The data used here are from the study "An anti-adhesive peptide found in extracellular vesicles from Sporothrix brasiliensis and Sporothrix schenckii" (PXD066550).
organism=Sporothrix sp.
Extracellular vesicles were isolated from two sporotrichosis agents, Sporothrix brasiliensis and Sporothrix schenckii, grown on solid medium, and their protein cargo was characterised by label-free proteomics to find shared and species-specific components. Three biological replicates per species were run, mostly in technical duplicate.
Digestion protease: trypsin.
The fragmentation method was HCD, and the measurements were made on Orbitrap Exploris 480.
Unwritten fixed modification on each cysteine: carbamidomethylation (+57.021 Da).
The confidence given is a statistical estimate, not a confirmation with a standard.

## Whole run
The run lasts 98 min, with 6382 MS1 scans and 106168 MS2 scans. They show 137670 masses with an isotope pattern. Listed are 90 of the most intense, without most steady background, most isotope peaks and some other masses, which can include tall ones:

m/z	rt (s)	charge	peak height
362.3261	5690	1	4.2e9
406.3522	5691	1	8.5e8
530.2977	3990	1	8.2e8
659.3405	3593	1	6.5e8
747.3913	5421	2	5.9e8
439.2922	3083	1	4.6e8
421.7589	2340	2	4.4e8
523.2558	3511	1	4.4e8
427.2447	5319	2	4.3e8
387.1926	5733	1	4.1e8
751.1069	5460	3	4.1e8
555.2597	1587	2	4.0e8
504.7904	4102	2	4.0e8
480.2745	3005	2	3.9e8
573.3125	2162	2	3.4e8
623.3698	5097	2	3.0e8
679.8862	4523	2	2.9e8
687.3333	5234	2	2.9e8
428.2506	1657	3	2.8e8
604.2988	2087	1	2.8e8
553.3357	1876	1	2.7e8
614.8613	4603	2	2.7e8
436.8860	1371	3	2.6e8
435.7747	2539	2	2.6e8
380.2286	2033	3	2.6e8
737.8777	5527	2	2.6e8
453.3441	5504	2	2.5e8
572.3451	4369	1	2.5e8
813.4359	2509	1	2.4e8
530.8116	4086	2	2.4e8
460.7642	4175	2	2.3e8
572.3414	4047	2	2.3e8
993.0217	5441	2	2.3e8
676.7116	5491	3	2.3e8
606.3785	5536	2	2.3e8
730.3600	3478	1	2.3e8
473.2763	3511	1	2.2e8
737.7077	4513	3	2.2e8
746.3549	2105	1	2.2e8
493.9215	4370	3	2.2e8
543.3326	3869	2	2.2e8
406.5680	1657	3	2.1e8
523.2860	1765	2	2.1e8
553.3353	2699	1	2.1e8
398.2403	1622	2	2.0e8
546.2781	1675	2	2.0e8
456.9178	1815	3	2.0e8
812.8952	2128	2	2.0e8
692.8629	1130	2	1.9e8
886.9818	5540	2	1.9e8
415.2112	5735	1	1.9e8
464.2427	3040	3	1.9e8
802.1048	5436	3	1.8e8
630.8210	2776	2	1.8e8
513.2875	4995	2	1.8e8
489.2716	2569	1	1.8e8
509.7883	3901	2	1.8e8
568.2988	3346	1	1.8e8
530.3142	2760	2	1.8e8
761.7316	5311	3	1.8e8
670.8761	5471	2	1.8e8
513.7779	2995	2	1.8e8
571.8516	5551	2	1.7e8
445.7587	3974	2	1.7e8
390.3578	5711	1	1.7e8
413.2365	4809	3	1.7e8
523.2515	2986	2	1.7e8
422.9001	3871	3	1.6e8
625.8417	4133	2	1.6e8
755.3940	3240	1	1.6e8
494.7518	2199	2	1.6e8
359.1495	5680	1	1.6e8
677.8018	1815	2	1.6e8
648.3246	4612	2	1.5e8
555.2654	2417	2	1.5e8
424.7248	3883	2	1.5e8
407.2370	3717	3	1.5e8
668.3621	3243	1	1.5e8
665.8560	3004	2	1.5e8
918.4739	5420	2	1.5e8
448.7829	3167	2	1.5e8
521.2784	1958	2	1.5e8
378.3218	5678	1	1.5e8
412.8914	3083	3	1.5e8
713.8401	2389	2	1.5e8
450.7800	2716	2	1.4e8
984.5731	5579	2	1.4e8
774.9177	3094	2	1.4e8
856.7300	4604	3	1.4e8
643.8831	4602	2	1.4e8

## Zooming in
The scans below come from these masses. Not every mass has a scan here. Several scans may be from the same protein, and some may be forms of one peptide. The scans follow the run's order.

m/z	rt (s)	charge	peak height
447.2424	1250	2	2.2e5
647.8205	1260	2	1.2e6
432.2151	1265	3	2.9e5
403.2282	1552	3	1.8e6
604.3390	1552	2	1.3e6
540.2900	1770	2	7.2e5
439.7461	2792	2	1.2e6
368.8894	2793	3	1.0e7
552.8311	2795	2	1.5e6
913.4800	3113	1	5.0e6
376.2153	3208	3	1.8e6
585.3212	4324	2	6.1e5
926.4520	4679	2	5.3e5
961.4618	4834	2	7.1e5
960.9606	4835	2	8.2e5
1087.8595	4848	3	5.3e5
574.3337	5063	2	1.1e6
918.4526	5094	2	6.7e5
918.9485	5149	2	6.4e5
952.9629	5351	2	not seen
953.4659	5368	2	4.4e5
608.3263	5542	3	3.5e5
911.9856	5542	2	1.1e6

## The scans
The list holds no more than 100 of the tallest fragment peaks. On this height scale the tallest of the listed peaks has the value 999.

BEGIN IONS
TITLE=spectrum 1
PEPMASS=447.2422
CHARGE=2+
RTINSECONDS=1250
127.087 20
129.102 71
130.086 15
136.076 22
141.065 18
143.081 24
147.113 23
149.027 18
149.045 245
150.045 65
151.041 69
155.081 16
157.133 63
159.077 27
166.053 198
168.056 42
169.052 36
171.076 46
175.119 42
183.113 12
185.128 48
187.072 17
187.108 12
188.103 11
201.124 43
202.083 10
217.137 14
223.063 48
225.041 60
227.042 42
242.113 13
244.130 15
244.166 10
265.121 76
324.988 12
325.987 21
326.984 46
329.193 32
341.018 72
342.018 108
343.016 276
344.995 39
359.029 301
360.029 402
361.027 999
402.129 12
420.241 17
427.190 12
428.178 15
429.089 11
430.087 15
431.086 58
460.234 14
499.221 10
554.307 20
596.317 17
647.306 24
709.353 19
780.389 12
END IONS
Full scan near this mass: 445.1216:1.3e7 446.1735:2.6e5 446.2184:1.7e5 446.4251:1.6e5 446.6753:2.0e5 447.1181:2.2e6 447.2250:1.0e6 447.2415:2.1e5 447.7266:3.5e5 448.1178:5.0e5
Rank 1: LAATAMTSK
ID confidence: 90%
Annotation:
147.113	y1
709.353	y7
780.389	y8
185.128	b2
129.102	y1-H2O
130.086	y1-NH3
157.133	a2

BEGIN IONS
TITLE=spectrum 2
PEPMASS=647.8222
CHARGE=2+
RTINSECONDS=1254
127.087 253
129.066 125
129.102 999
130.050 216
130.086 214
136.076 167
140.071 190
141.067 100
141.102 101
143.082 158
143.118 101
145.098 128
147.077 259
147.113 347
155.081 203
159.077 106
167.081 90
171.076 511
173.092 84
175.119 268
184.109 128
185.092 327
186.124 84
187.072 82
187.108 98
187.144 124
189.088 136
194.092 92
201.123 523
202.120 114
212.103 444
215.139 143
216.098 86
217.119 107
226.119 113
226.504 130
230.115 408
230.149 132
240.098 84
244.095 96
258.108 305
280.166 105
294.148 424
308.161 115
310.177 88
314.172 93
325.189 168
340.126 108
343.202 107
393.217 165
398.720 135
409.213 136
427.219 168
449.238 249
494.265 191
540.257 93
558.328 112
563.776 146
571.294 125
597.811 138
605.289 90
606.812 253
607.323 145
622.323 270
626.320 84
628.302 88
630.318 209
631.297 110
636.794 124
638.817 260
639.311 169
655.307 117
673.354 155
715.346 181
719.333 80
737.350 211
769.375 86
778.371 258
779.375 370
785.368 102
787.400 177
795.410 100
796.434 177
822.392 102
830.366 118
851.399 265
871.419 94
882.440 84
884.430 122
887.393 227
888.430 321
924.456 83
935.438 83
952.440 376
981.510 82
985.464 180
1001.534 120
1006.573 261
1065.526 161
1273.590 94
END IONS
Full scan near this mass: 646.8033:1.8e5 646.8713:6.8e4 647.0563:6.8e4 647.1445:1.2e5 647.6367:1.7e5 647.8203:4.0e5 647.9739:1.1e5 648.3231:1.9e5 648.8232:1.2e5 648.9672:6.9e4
Rank 1: QTITNDGATVM[Oxidation]K
ID confidence: 99%
Annotation:
147.113	y1
294.148	y2
393.217	y3
494.265	y4
622.323	y6
737.350	y7
851.399	y8
952.440	y9
1065.526	y10
230.115	b2
343.202	b3
129.102	y1-H2O
130.086	y1-NH3
230.149	y2-CH4SO
558.328	y6-CH4SO
673.354	y7-CH4SO
719.333	y7-H2O
787.400	y8-CH4SO
1001.534	y10-CH4SO
212.103	b2-H2O
325.189	b3-H2O
427.219	b4-NH3
655.307	b6-H2O
202.120	a2
638.817	p-H2O++
639.311	p-NH3++
244.095	int DGA

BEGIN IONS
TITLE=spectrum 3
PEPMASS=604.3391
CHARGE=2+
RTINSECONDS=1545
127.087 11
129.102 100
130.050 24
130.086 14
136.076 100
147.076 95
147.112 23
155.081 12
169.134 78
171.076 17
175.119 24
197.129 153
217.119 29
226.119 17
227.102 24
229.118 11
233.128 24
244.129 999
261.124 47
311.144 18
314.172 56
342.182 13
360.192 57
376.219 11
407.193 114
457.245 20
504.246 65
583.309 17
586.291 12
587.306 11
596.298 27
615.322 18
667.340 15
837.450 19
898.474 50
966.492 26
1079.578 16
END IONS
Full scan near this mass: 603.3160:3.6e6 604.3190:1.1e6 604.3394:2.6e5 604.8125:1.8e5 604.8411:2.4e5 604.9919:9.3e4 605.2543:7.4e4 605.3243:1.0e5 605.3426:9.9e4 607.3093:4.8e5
Rank 1: KLEAVYQTGAK
ID confidence: 99%
Annotation:
147.112	y1
376.219	y4
667.340	y6
837.450	y8
966.492	y9
1079.578	y10
129.102	y1-H2O
130.086	y1-NH3
244.129	y5-NH3++
314.172	int LEA
136.076	immonium Y

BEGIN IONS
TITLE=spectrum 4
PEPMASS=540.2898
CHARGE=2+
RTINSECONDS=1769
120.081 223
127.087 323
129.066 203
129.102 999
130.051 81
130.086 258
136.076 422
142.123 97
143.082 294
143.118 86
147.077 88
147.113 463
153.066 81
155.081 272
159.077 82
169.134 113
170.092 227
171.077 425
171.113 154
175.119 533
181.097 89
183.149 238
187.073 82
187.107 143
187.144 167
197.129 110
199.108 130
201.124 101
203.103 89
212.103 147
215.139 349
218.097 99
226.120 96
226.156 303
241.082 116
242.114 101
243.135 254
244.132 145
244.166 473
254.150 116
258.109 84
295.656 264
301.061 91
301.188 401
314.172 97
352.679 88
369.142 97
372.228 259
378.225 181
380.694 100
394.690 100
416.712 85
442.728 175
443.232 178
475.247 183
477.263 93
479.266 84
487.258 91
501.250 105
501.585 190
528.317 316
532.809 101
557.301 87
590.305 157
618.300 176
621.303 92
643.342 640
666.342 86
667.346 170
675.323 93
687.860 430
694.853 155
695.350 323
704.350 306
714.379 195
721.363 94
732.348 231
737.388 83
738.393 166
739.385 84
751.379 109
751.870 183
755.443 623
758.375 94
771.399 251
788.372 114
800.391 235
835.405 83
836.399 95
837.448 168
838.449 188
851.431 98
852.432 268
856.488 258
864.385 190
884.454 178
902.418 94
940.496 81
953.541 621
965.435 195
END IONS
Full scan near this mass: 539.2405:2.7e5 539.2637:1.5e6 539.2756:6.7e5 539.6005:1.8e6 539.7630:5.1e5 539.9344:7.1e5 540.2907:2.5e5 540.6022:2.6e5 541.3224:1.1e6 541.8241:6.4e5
Compared with scan 3, the neutral mass is about 128.10 Da lighter. Recurring here: that scan's y1, y6 and y8.
Rank 1: LEAVYQTGAK
ID confidence: 65%
Annotation:
147.113	y1
667.346	y6
837.448	y8
243.135	b2
314.172	b3
129.102	y1-H2O
130.086	y1-NH3
201.124	y2-NH3
244.132	y5-NH3++
215.139	a2
136.076	immonium Y

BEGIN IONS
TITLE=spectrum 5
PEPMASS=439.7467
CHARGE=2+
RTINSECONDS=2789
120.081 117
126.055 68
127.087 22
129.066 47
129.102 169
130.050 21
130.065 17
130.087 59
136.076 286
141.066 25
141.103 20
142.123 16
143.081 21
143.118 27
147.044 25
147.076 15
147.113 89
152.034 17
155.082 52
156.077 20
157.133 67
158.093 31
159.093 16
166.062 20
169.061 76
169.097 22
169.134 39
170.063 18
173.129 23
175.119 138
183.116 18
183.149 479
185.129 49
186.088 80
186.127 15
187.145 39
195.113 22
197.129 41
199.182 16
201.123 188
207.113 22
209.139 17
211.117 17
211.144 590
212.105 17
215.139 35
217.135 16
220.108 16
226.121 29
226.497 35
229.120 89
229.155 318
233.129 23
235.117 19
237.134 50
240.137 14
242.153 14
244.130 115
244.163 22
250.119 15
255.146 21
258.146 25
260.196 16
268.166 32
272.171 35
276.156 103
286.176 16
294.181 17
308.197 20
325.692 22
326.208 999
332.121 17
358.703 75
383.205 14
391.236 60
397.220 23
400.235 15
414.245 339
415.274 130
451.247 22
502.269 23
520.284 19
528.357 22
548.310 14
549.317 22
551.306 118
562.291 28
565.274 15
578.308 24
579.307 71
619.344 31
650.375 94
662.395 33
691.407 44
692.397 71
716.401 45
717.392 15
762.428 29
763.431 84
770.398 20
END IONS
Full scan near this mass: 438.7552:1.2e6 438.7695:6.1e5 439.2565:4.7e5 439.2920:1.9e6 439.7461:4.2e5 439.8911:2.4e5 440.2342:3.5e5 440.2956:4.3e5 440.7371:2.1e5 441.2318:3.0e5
Rank 1: DIVHPAAR
ID confidence: 95%
Annotation:
175.119	y1
414.245	y4
551.306	y5
276.156	y5++
650.375	y6
325.692	y6++
229.120	b2
233.129	b4++
562.291	b5
158.093	y1-NH3
397.220	y4-NH3
201.123	a2

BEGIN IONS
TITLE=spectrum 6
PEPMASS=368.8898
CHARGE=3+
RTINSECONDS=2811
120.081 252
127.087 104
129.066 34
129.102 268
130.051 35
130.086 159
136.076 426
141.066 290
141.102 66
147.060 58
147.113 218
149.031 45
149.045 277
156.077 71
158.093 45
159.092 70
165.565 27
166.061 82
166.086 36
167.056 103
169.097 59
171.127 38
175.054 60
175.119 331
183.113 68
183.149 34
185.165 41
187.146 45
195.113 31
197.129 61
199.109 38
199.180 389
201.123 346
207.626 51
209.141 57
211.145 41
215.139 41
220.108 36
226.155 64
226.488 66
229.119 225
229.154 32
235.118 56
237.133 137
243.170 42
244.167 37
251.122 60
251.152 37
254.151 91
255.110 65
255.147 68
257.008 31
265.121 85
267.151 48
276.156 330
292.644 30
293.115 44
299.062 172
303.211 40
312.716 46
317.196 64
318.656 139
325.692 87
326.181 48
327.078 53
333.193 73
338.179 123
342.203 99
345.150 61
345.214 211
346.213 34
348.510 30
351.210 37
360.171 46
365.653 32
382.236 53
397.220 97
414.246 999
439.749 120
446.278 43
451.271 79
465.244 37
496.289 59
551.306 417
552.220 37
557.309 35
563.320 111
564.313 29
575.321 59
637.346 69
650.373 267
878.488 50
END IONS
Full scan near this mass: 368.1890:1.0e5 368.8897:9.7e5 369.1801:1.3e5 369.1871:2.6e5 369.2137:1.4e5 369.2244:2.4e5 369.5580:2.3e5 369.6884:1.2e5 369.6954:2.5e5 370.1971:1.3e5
Against scan 5, the neutral mass is about 226.17 Da heavier. The two peak together, so the shorter may have broken off the longer in the ion source. Recurring here: scan 5's y1, y4, y5, y5++, y6 and y6++. Shifted by that mass, divided by the ion's charge: scan 5's b4++ to 346.213 (b6++ here).
Rank 1: LLDIVHPAAR
ID confidence: 99%
Annotation:
175.119	y1
317.196	y3
414.246	y4
207.626	y4++
551.306	y5
276.156	y5++
650.373	y6
325.692	y6++
382.236	y7++
878.488	y8
439.749	y8++
496.289	y9++
342.203	b3
346.213	b6++
158.093	y1-NH3
397.220	y4-NH3
199.180	a2
465.244	int DIVH

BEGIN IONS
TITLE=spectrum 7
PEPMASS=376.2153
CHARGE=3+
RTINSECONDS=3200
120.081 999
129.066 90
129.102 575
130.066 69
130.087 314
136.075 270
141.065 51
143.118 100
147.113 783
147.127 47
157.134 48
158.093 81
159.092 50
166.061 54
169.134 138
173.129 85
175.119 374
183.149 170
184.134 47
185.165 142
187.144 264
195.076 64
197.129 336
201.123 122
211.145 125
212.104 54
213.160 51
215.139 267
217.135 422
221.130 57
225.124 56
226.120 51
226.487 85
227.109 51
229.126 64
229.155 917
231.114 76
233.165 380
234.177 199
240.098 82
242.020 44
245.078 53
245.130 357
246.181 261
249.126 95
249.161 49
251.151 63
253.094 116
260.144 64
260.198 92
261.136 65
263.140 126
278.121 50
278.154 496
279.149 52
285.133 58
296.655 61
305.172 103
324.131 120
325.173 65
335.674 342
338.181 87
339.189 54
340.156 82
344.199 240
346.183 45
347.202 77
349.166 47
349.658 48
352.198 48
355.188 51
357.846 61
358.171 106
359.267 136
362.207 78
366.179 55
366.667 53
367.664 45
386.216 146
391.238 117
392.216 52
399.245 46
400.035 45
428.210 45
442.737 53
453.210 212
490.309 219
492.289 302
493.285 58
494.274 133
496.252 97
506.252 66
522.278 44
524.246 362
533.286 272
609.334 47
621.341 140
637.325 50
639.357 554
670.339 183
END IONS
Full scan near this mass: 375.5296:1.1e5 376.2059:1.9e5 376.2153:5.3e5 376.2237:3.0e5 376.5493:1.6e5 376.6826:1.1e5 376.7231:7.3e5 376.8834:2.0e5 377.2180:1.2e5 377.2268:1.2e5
Rank 1: SLHDAIMIVK
ID confidence: 99%
Annotation:
147.113	y1
246.181	y2
359.267	y3
490.309	y4
347.202	y9+++
201.123	b2
338.181	b3
453.210	b4
227.109	b4++
524.246	b5
637.325	b6
129.102	y1-H2O
130.087	y1-NH3
229.155	y2-NH3
173.129	a2
496.252	a5
609.334	a6
324.131	int HDA
344.199	int MIV
366.179	int LHD

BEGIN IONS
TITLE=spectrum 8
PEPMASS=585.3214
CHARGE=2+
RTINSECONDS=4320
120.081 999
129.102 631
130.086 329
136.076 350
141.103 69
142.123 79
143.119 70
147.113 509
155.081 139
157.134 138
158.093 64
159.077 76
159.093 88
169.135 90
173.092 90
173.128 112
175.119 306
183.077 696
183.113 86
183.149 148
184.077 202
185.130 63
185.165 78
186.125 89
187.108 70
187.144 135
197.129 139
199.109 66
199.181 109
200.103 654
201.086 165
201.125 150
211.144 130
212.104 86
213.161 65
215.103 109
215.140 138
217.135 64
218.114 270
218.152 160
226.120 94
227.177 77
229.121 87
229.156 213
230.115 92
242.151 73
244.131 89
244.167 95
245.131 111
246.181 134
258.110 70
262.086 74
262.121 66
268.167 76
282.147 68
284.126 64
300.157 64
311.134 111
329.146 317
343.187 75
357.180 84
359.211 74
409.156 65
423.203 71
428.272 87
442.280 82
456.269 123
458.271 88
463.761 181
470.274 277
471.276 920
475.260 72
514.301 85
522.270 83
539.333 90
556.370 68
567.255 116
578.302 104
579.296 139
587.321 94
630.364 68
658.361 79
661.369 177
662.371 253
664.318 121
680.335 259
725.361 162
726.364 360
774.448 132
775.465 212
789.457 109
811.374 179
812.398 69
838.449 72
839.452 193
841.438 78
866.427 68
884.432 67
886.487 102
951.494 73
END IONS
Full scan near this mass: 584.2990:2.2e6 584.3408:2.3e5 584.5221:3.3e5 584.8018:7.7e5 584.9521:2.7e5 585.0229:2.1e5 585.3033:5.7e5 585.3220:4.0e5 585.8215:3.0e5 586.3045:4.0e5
Rank 1: [Carbamyl]-SLHDAIMIVK
ID confidence: 35%
Annotation:
147.113	y1
246.181	y2
789.457	y7
463.761	y8++
244.131	b2
567.255	b5
284.126	b5++
680.335	b6
811.374	b7
129.102	y1-H2O
130.086	y1-NH3
229.156	y2-NH3
226.120	b2-H2O

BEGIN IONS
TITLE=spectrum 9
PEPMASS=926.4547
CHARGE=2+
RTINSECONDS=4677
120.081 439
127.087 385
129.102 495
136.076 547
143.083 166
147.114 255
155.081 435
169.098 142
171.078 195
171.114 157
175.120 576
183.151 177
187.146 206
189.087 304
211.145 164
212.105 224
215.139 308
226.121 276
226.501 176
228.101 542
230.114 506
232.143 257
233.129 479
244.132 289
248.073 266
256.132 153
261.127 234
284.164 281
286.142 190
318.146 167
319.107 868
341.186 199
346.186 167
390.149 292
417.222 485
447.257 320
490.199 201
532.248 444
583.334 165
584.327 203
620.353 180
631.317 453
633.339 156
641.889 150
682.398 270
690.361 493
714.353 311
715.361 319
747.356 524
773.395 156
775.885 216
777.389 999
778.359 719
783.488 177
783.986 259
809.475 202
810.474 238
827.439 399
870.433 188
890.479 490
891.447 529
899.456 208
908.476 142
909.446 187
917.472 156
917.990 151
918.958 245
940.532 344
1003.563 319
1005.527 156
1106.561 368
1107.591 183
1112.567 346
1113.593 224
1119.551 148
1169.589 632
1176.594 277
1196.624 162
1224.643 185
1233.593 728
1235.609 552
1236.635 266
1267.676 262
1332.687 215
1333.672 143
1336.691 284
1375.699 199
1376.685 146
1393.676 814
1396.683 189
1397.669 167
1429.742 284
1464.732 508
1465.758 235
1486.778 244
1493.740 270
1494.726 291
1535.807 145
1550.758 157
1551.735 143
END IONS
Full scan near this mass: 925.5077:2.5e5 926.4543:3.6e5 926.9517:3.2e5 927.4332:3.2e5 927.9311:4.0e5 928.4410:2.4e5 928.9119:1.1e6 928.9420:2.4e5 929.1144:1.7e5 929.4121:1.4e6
Rank 1: STLGPYGGDLLM[Oxidation]VDANGR
ID confidence: 99%
Annotation:
175.120	y1
232.143	y2
346.186	y3
417.222	y4
532.248	y5
631.317	y6
778.359	y7
891.447	y8
1119.551	y10
1233.593	y12
747.356	y14++
189.087	b2
714.353	y7-CH4SO
827.439	y8-CH4SO
1112.567	y11-CH4SO
1169.589	y12-CH4SO
715.361	y14-CH4SO++
171.078	b2-H2O
284.164	b3-H2O
341.186	b4-H2O
286.142	int GDL
318.146	int GPY
136.076	immonium Y

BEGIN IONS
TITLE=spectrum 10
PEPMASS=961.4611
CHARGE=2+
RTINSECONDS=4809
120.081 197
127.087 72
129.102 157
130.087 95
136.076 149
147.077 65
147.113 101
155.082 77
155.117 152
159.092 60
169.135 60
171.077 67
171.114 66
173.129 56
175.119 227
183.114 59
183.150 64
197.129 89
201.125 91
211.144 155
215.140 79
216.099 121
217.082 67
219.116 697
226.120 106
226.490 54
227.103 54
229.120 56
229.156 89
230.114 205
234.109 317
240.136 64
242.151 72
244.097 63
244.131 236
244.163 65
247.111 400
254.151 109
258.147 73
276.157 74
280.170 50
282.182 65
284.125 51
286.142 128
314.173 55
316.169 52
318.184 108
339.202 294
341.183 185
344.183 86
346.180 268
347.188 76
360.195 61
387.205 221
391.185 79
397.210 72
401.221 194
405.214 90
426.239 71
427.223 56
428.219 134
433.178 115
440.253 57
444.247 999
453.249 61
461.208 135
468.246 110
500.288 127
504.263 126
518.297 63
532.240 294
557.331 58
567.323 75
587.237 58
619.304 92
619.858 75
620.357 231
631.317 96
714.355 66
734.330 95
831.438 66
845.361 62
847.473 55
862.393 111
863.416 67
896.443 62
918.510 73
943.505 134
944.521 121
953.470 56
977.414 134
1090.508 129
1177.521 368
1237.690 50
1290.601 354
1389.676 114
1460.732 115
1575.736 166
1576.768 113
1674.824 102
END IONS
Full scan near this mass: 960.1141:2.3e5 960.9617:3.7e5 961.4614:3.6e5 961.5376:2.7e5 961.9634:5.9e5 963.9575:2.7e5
Rank 1: M[Oxidation]VVDAVLSLDQDDLDEK picked at isotope +1
ID confidence: 99%
Annotation:
147.113	y1
276.157	y2
391.185	y3
504.263	y4
619.304	y5
734.330	y6
862.393	y7
977.414	y8
1090.508	y9
1177.521	y10
1290.601	y11
1389.676	y12
1460.732	y13
1575.736	y14
1674.824	y15
247.111	b2
346.180	b3
461.208	b4
532.240	b5
631.317	b6
831.438	b8
944.521	b9
129.102	y1-H2O
130.087	y1-NH3
258.147	y2-H2O
845.361	y7-NH3
183.114	b2-CH4SO
282.182	b3-CH4SO
397.210	b4-CH4SO
468.246	b5-CH4SO
219.116	a2
318.184	a3
286.142	int VDA
314.173	int VVD

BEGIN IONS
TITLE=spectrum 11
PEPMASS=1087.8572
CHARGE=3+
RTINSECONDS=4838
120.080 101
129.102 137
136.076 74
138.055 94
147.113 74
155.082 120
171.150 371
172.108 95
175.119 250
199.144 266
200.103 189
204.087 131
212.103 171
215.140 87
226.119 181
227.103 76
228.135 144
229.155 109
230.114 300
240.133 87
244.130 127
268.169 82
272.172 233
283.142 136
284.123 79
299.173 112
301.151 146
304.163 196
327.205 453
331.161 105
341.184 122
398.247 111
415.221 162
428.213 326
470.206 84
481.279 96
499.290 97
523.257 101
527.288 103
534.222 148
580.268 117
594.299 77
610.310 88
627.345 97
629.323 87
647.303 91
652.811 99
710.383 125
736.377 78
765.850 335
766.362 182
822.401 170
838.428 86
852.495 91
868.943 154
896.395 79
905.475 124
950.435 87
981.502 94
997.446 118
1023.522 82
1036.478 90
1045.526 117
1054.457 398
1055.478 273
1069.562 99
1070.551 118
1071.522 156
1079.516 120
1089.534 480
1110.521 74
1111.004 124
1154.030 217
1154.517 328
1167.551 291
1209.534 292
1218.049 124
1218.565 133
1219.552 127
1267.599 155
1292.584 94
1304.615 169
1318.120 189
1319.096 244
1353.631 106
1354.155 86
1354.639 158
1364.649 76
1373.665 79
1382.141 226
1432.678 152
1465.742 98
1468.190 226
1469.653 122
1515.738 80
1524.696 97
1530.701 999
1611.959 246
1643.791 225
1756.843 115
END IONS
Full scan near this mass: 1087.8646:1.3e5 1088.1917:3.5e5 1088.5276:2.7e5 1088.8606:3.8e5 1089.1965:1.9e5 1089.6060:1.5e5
Rank 1: VVQATGATVQSTCSDILPEHLGTCGVFEER
ID confidence: 99%
Annotation:
175.119	y1
304.163	y2
580.268	y4
736.377	y6
896.395	y7
997.446	y8
1054.457	y9
1167.551	y10
1304.615	y11
652.811	y11++
1530.701	y13
765.850	y13++
1643.791	y14
822.401	y14++
1756.843	y15
1110.521	y19++
1154.030	y20++
1218.049	y21++
1267.599	y22++
1318.120	y23++
1353.631	y24++
1382.141	y25++
1432.678	y26++
1468.190	y27++
199.144	b2
327.205	b3
398.247	b4
499.290	b5
627.345	b7
1209.534	y21-NH3++
481.279	b5-H2O
610.310	b7-NH3
710.383	b8-H2O
171.150	a2
172.108	int QA-CO
200.103	int QA
212.103	int ATG-H2O
227.103	int PE
228.135	int VQ
230.114	int ATG
283.142	int QAT-H2O
299.173	int VQA
301.151	int QAT
331.161	int TGAT
120.080	immonium F

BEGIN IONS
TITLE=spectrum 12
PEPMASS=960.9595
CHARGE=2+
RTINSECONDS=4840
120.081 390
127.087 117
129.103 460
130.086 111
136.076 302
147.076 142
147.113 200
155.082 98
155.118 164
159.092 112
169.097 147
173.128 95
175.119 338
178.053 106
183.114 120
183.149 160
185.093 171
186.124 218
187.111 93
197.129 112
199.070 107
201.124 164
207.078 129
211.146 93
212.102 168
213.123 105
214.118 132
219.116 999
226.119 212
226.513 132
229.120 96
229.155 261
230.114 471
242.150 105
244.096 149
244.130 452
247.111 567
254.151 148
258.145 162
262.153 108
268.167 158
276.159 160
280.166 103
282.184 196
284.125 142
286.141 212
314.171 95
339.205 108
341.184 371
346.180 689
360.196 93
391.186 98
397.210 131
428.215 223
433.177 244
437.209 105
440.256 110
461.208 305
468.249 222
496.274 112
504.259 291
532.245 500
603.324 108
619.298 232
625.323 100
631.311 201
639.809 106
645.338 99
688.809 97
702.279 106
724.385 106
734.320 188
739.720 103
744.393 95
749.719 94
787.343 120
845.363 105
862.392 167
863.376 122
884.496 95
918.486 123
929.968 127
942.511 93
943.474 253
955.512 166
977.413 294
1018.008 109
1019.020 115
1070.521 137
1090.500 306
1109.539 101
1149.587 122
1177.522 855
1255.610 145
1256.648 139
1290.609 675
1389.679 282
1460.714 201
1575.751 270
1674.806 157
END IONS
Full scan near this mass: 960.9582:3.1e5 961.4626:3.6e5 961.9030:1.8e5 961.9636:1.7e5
Rank 1: M[Oxidation]VVDAVLSLDQDDLDEK
ID confidence: 99%
Annotation:
147.113	y1
276.159	y2
391.186	y3
504.259	y4
619.298	y5
734.320	y6
862.392	y7
977.413	y8
1090.500	y9
1177.522	y10
1290.609	y11
1389.679	y12
1460.714	y13
1575.751	y14
1674.806	y15
247.111	b2
346.180	b3
461.208	b4
532.245	b5
631.311	b6
744.393	b7
129.103	y1-H2O
130.086	y1-NH3
258.145	y2-H2O
845.363	y7-NH3
183.114	b2-CH4SO
282.184	b3-CH4SO
397.210	b4-CH4SO
468.249	b5-CH4SO
219.116	a2
173.128	int LS-CO
201.124	int LS
229.120	int LD
286.141	int VDA
314.171	int VVD

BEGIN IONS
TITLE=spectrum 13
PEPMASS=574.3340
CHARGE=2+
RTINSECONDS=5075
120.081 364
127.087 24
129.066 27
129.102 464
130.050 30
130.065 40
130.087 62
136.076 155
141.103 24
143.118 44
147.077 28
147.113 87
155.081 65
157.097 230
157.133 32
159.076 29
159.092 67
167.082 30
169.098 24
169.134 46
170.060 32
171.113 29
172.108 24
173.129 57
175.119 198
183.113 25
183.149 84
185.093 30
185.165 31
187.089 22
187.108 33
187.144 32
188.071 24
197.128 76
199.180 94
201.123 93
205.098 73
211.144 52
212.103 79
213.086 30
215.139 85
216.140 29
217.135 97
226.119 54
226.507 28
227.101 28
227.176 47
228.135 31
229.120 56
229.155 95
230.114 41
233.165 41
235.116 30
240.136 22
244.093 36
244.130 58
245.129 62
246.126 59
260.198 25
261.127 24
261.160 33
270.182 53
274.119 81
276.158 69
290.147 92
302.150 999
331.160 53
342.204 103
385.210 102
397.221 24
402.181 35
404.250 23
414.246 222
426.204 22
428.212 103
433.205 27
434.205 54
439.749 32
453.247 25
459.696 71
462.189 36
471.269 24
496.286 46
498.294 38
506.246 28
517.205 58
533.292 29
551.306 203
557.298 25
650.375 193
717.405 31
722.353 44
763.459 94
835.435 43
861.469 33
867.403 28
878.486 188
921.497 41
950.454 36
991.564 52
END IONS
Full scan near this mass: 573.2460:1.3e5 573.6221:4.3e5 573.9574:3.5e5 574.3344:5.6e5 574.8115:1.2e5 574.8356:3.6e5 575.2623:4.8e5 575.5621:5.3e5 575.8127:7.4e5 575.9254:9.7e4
Against scan 6, this peptide measures about 43.01 Da heavier. Shared peaks include scan 6's y1, y4, y5, y5++, y6, y8, y8++ and y9++. Moved by the same mass: that scan's b3 to 385.210.
Rank 1: [Carbamyl]-LLDIVHPAAR
ID confidence: 85%
Annotation:
175.119	y1
414.246	y4
551.306	y5
276.158	y5++
650.375	y6
763.459	y7
878.486	y8
439.749	y8++
991.564	y9
496.286	y9++
157.097	b1
270.182	b2
385.210	b3
498.294	b4
397.221	y4-NH3
861.469	y8-NH3
129.102	a1
240.136	int PAA
342.204	int LDI

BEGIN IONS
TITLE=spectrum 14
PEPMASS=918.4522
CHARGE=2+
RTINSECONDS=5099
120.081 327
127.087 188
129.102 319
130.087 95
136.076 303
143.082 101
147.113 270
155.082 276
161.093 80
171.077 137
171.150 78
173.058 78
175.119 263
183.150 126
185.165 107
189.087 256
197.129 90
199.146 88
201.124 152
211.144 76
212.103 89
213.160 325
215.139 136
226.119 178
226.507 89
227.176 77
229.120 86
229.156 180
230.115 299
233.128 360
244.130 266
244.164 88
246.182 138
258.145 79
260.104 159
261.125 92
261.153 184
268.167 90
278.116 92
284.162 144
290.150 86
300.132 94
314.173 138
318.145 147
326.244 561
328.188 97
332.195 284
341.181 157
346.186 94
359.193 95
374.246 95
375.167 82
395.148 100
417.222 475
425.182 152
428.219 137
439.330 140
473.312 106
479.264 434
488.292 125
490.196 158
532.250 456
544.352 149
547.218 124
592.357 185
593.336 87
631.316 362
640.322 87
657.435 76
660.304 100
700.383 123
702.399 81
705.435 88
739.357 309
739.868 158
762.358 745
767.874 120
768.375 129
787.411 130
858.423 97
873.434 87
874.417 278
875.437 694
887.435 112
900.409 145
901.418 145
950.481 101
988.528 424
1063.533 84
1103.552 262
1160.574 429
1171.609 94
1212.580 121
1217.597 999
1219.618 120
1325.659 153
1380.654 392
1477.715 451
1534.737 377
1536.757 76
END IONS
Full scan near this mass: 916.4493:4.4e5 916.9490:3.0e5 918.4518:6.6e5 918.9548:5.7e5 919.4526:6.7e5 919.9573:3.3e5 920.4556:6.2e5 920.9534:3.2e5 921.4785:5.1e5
Compared with scan 9, the neutral mass is about 16.01 Da lighter. The peaks in common include scan 9's b2, y1, y3, y4, y5 and y6. Moved by the same mass, divided by the ion's charge: that scan's y7 to 762.358, y8 to 875.437, y10 to 1103.552, y12 to 1217.597, y14++ to 739.357.
Rank 1: STLGPYGGDLLMVDANGR
ID confidence: 99%
Annotation:
175.119	y1
346.186	y3
417.222	y4
532.250	y5
631.316	y6
762.358	y7
875.437	y8
988.528	y9
1103.552	y10
1160.574	y11
1217.597	y12
1380.654	y13
1477.715	y14
739.357	y14++
1534.737	y15
767.874	y15++
189.087	b2
359.193	b4
858.423	y8-NH3
171.077	b2-H2O
284.162	b3-H2O
341.181	b4-H2O
161.093	a2
127.087	int GP-CO
155.082	int GP
173.058	int GD
197.129	int TL-H2O
201.124	int DL-CO
215.139	int TL
227.176	int LL
229.120	int DL
233.128	int PY-CO
261.125	int PY
268.167	int LGP
278.116	int YGG
318.145	int GPY
375.167	int GPYG
490.196	int PYGGD
136.076	immonium Y
768.375	y15++ isotope

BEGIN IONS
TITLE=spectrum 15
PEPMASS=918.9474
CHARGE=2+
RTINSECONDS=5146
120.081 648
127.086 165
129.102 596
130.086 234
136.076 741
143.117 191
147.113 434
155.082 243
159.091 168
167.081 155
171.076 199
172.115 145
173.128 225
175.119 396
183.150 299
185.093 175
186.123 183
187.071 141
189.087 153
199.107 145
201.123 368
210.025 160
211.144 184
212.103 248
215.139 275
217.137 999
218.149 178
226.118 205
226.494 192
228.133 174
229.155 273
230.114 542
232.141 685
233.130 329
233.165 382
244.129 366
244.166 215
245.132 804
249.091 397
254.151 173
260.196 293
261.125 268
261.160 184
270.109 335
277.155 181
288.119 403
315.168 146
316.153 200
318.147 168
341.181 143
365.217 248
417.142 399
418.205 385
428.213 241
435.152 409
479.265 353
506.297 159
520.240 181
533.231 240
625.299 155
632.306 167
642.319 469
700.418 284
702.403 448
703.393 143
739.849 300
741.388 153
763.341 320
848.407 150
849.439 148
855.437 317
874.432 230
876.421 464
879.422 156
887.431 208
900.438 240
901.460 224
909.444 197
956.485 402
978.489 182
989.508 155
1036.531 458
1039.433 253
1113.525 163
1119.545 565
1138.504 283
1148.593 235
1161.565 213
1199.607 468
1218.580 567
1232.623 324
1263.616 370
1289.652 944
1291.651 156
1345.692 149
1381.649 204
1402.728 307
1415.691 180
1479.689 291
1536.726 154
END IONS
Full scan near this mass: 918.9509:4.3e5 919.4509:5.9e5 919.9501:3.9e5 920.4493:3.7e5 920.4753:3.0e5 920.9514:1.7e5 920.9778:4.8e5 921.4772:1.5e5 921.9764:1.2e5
Relative to scan 14, this peptide measures about 0.99 Da heavier. Recurring here: scan 14's b2 and y1. Moved by the same mass: that scan's y4 to 418.205, y5 to 533.231, y6 to 632.306, y7 to 763.341, y8 to 876.421.
Rank 1: STLGPYGGDLLMVDAN[Deamidated]GR
ID confidence: 98%
Annotation:
175.119	y1
232.141	y2
418.205	y4
533.231	y5
632.306	y6
763.341	y7
876.421	y8
989.508	y9
1161.565	y11
1218.580	y12
1381.649	y13
739.849	y14++
189.087	b2
171.076	b2-H2O
341.181	b4-H2O
136.076	immonium Y

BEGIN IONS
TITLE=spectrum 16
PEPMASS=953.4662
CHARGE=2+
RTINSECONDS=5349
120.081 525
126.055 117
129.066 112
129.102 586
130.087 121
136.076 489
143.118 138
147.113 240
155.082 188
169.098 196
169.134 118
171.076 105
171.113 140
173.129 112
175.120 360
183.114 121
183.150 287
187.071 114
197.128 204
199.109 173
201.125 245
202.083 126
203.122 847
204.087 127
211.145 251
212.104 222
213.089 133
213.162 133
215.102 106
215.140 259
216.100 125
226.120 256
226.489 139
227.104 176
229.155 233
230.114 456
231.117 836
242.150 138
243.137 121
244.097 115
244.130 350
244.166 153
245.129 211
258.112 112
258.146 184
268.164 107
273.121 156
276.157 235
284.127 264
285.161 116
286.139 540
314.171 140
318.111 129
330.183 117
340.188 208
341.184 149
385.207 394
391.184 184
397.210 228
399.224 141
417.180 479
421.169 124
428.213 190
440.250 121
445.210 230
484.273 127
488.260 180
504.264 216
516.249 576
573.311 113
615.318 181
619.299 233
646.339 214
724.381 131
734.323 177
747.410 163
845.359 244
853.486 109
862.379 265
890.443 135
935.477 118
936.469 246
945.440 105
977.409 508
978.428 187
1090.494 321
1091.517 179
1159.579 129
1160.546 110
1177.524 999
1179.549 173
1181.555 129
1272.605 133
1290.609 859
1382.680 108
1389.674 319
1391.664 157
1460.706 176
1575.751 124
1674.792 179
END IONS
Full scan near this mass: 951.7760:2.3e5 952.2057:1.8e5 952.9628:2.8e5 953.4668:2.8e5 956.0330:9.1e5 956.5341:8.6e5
Rank 1: MVVDAVLSLDQDDLDEK picked at isotope +1
ID confidence: 99%
Annotation:
147.113	y1
276.157	y2
391.184	y3
504.264	y4
619.299	y5
734.323	y6
862.379	y7
977.409	y8
1090.494	y9
1177.524	y10
1290.609	y11
1389.674	y12
1460.706	y13
1575.751	y14
1674.792	y15
231.117	b2
330.183	b3
445.210	b4
516.249	b5
615.318	b6
129.102	y1-H2O
130.087	y1-NH3
258.146	y2-H2O
845.359	y7-NH3
1272.605	y11-H2O
203.122	a2
286.139	int VDA
314.171	int VVD
385.207	int VVDA
399.224	int DAVL

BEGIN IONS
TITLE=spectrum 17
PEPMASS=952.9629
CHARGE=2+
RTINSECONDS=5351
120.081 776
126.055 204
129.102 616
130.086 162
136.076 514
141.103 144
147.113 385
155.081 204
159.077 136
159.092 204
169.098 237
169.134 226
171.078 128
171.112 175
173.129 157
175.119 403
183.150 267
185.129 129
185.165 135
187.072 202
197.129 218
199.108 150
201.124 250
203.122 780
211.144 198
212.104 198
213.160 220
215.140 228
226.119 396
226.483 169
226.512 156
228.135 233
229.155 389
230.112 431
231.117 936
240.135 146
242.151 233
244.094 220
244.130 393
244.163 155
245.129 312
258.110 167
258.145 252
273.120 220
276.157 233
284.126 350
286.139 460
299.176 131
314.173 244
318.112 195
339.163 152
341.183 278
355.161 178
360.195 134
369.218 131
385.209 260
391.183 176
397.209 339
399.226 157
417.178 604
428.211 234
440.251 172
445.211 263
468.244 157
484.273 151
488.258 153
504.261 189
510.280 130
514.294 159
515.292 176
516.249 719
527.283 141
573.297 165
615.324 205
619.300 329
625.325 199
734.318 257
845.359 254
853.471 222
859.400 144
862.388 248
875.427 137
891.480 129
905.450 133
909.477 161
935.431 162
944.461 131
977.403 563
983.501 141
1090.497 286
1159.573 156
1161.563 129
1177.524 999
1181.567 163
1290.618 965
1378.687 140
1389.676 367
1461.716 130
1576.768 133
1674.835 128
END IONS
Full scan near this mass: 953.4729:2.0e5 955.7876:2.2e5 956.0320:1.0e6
Compared with scan 12, the neutral mass is about 15.99 Da lighter. Recurring here: scan 12's y6, y7, y8, y9, y10, y11, y12 and y15. Shifted by that mass: that scan's b2 to 231.117, b4 to 445.211, b5 to 516.249, b6 to 615.324.
Rank 1: MVVDAVLSLDQDDLDEK
ID confidence: 99%
Annotation:
147.113	y1
276.157	y2
391.183	y3
504.261	y4
619.300	y5
734.318	y6
862.388	y7
977.403	y8
1090.497	y9
1177.524	y10
1290.618	y11
1389.676	y12
1674.835	y15
231.117	b2
445.211	b4
516.249	b5
615.324	b6
129.102	y1-H2O
130.086	y1-NH3
258.145	y2-H2O
845.359	y7-NH3
203.122	a2
488.258	a5
944.461	p-NH3++
286.139	int VDA
314.173	int VVD
385.209	int VVDA
399.226	int DAVL

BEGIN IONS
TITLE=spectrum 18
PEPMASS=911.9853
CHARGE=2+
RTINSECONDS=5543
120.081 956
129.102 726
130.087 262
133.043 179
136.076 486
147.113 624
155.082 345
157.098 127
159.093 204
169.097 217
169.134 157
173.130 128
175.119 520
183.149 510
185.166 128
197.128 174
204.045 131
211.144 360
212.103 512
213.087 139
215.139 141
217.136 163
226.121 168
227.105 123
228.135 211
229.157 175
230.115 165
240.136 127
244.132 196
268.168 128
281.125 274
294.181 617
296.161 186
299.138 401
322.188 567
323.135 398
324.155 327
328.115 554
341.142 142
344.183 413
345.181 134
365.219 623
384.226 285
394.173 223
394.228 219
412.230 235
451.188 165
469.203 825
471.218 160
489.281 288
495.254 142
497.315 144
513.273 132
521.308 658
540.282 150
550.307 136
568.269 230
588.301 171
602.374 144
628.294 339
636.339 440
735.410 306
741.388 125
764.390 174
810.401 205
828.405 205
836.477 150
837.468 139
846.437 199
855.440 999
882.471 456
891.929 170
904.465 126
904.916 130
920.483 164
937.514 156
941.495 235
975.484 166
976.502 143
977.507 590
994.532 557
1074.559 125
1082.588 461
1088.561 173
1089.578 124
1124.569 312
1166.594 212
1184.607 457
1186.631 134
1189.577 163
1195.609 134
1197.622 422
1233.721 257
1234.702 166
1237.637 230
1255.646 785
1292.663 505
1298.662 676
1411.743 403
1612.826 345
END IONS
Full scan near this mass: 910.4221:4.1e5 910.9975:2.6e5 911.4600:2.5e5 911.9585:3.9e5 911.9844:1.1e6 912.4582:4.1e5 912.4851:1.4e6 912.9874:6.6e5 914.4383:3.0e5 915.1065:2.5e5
Rank 1: IPGGSLTDSLFVDGVAFK
ID confidence: 99%
Annotation:
147.113	y1
294.181	y2
365.219	y3
521.308	y5
636.339	y6
735.410	y7
882.471	y8
1082.588	y10
1197.622	y11
1298.662	y12
1411.743	y13
1612.826	y16
855.440	y17++
211.144	b2
268.168	b3
828.405	b9
941.495	b10
1088.561	b11
129.102	y1-H2O
130.087	y1-NH3
489.281	y9-H2O++
846.437	y17-H2O++
810.401	b9-H2O
183.149	a2
212.103	int PGG
228.135	int GVA
299.138	int PGGS
120.081	immonium F

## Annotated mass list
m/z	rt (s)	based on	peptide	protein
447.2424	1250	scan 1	LAATAMTSK	CCT7
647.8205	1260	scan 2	QTITNDGATVM[Oxidation]K	CCT7
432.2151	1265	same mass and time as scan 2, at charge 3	QTITNDGATVM[Oxidation]K	CCT7
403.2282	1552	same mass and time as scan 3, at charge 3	KLEAVYQTGAK	CCT7
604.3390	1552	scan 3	KLEAVYQTGAK	CCT7
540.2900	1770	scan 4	LEAVYQTGAK (uncertain)	CCT7, if the peptide is right
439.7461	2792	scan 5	DIVHPAAR	CCT7
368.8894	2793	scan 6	LLDIVHPAAR	CCT7
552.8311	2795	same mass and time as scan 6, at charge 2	LLDIVHPAAR	CCT7
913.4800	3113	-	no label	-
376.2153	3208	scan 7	SLHDAIMIVK	CCT7
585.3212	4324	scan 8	[Carbamyl]-SLHDAIMIVK (only a guess)	CCT7, if the peptide is right
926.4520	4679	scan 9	STLGPYGGDLLM[Oxidation]VDANGR	CCT7
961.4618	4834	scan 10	M[Oxidation]VVDAVLSLDQDDLDEK picked at isotope +1	CCT7
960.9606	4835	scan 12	M[Oxidation]VVDAVLSLDQDDLDEK	CCT7
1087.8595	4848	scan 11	VVQATGATVQSTCSDILPEHLGTCGVFEER	a variant or close relative of CCT7
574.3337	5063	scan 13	[Carbamyl]-LLDIVHPAAR	CCT7
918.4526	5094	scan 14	STLGPYGGDLLMVDANGR	CCT7
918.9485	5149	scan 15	STLGPYGGDLLMVDAN[Deamidated]GR	CCT7
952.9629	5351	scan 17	MVVDAVLSLDQDDLDEK	CCT7
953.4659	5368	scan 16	MVVDAVLSLDQDDLDEK picked at isotope +1	CCT7
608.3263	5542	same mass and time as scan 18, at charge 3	IPGGSLTDSLFVDGVAFK	CCT7
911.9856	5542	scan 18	IPGGSLTDSLFVDGVAFK	CCT7

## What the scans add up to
- Scans 1, 2, 3, 5, 6, 7, 9, 10, 11, 12, 13, 14, 15, 16, 17 and 18: 10 peptides of T-complex protein 1 subunit eta (CCT7, A0ABP0B3Y2, Sporothrix eucalyptigena) or of its close relatives. Scans 4 and 8 may belong here too.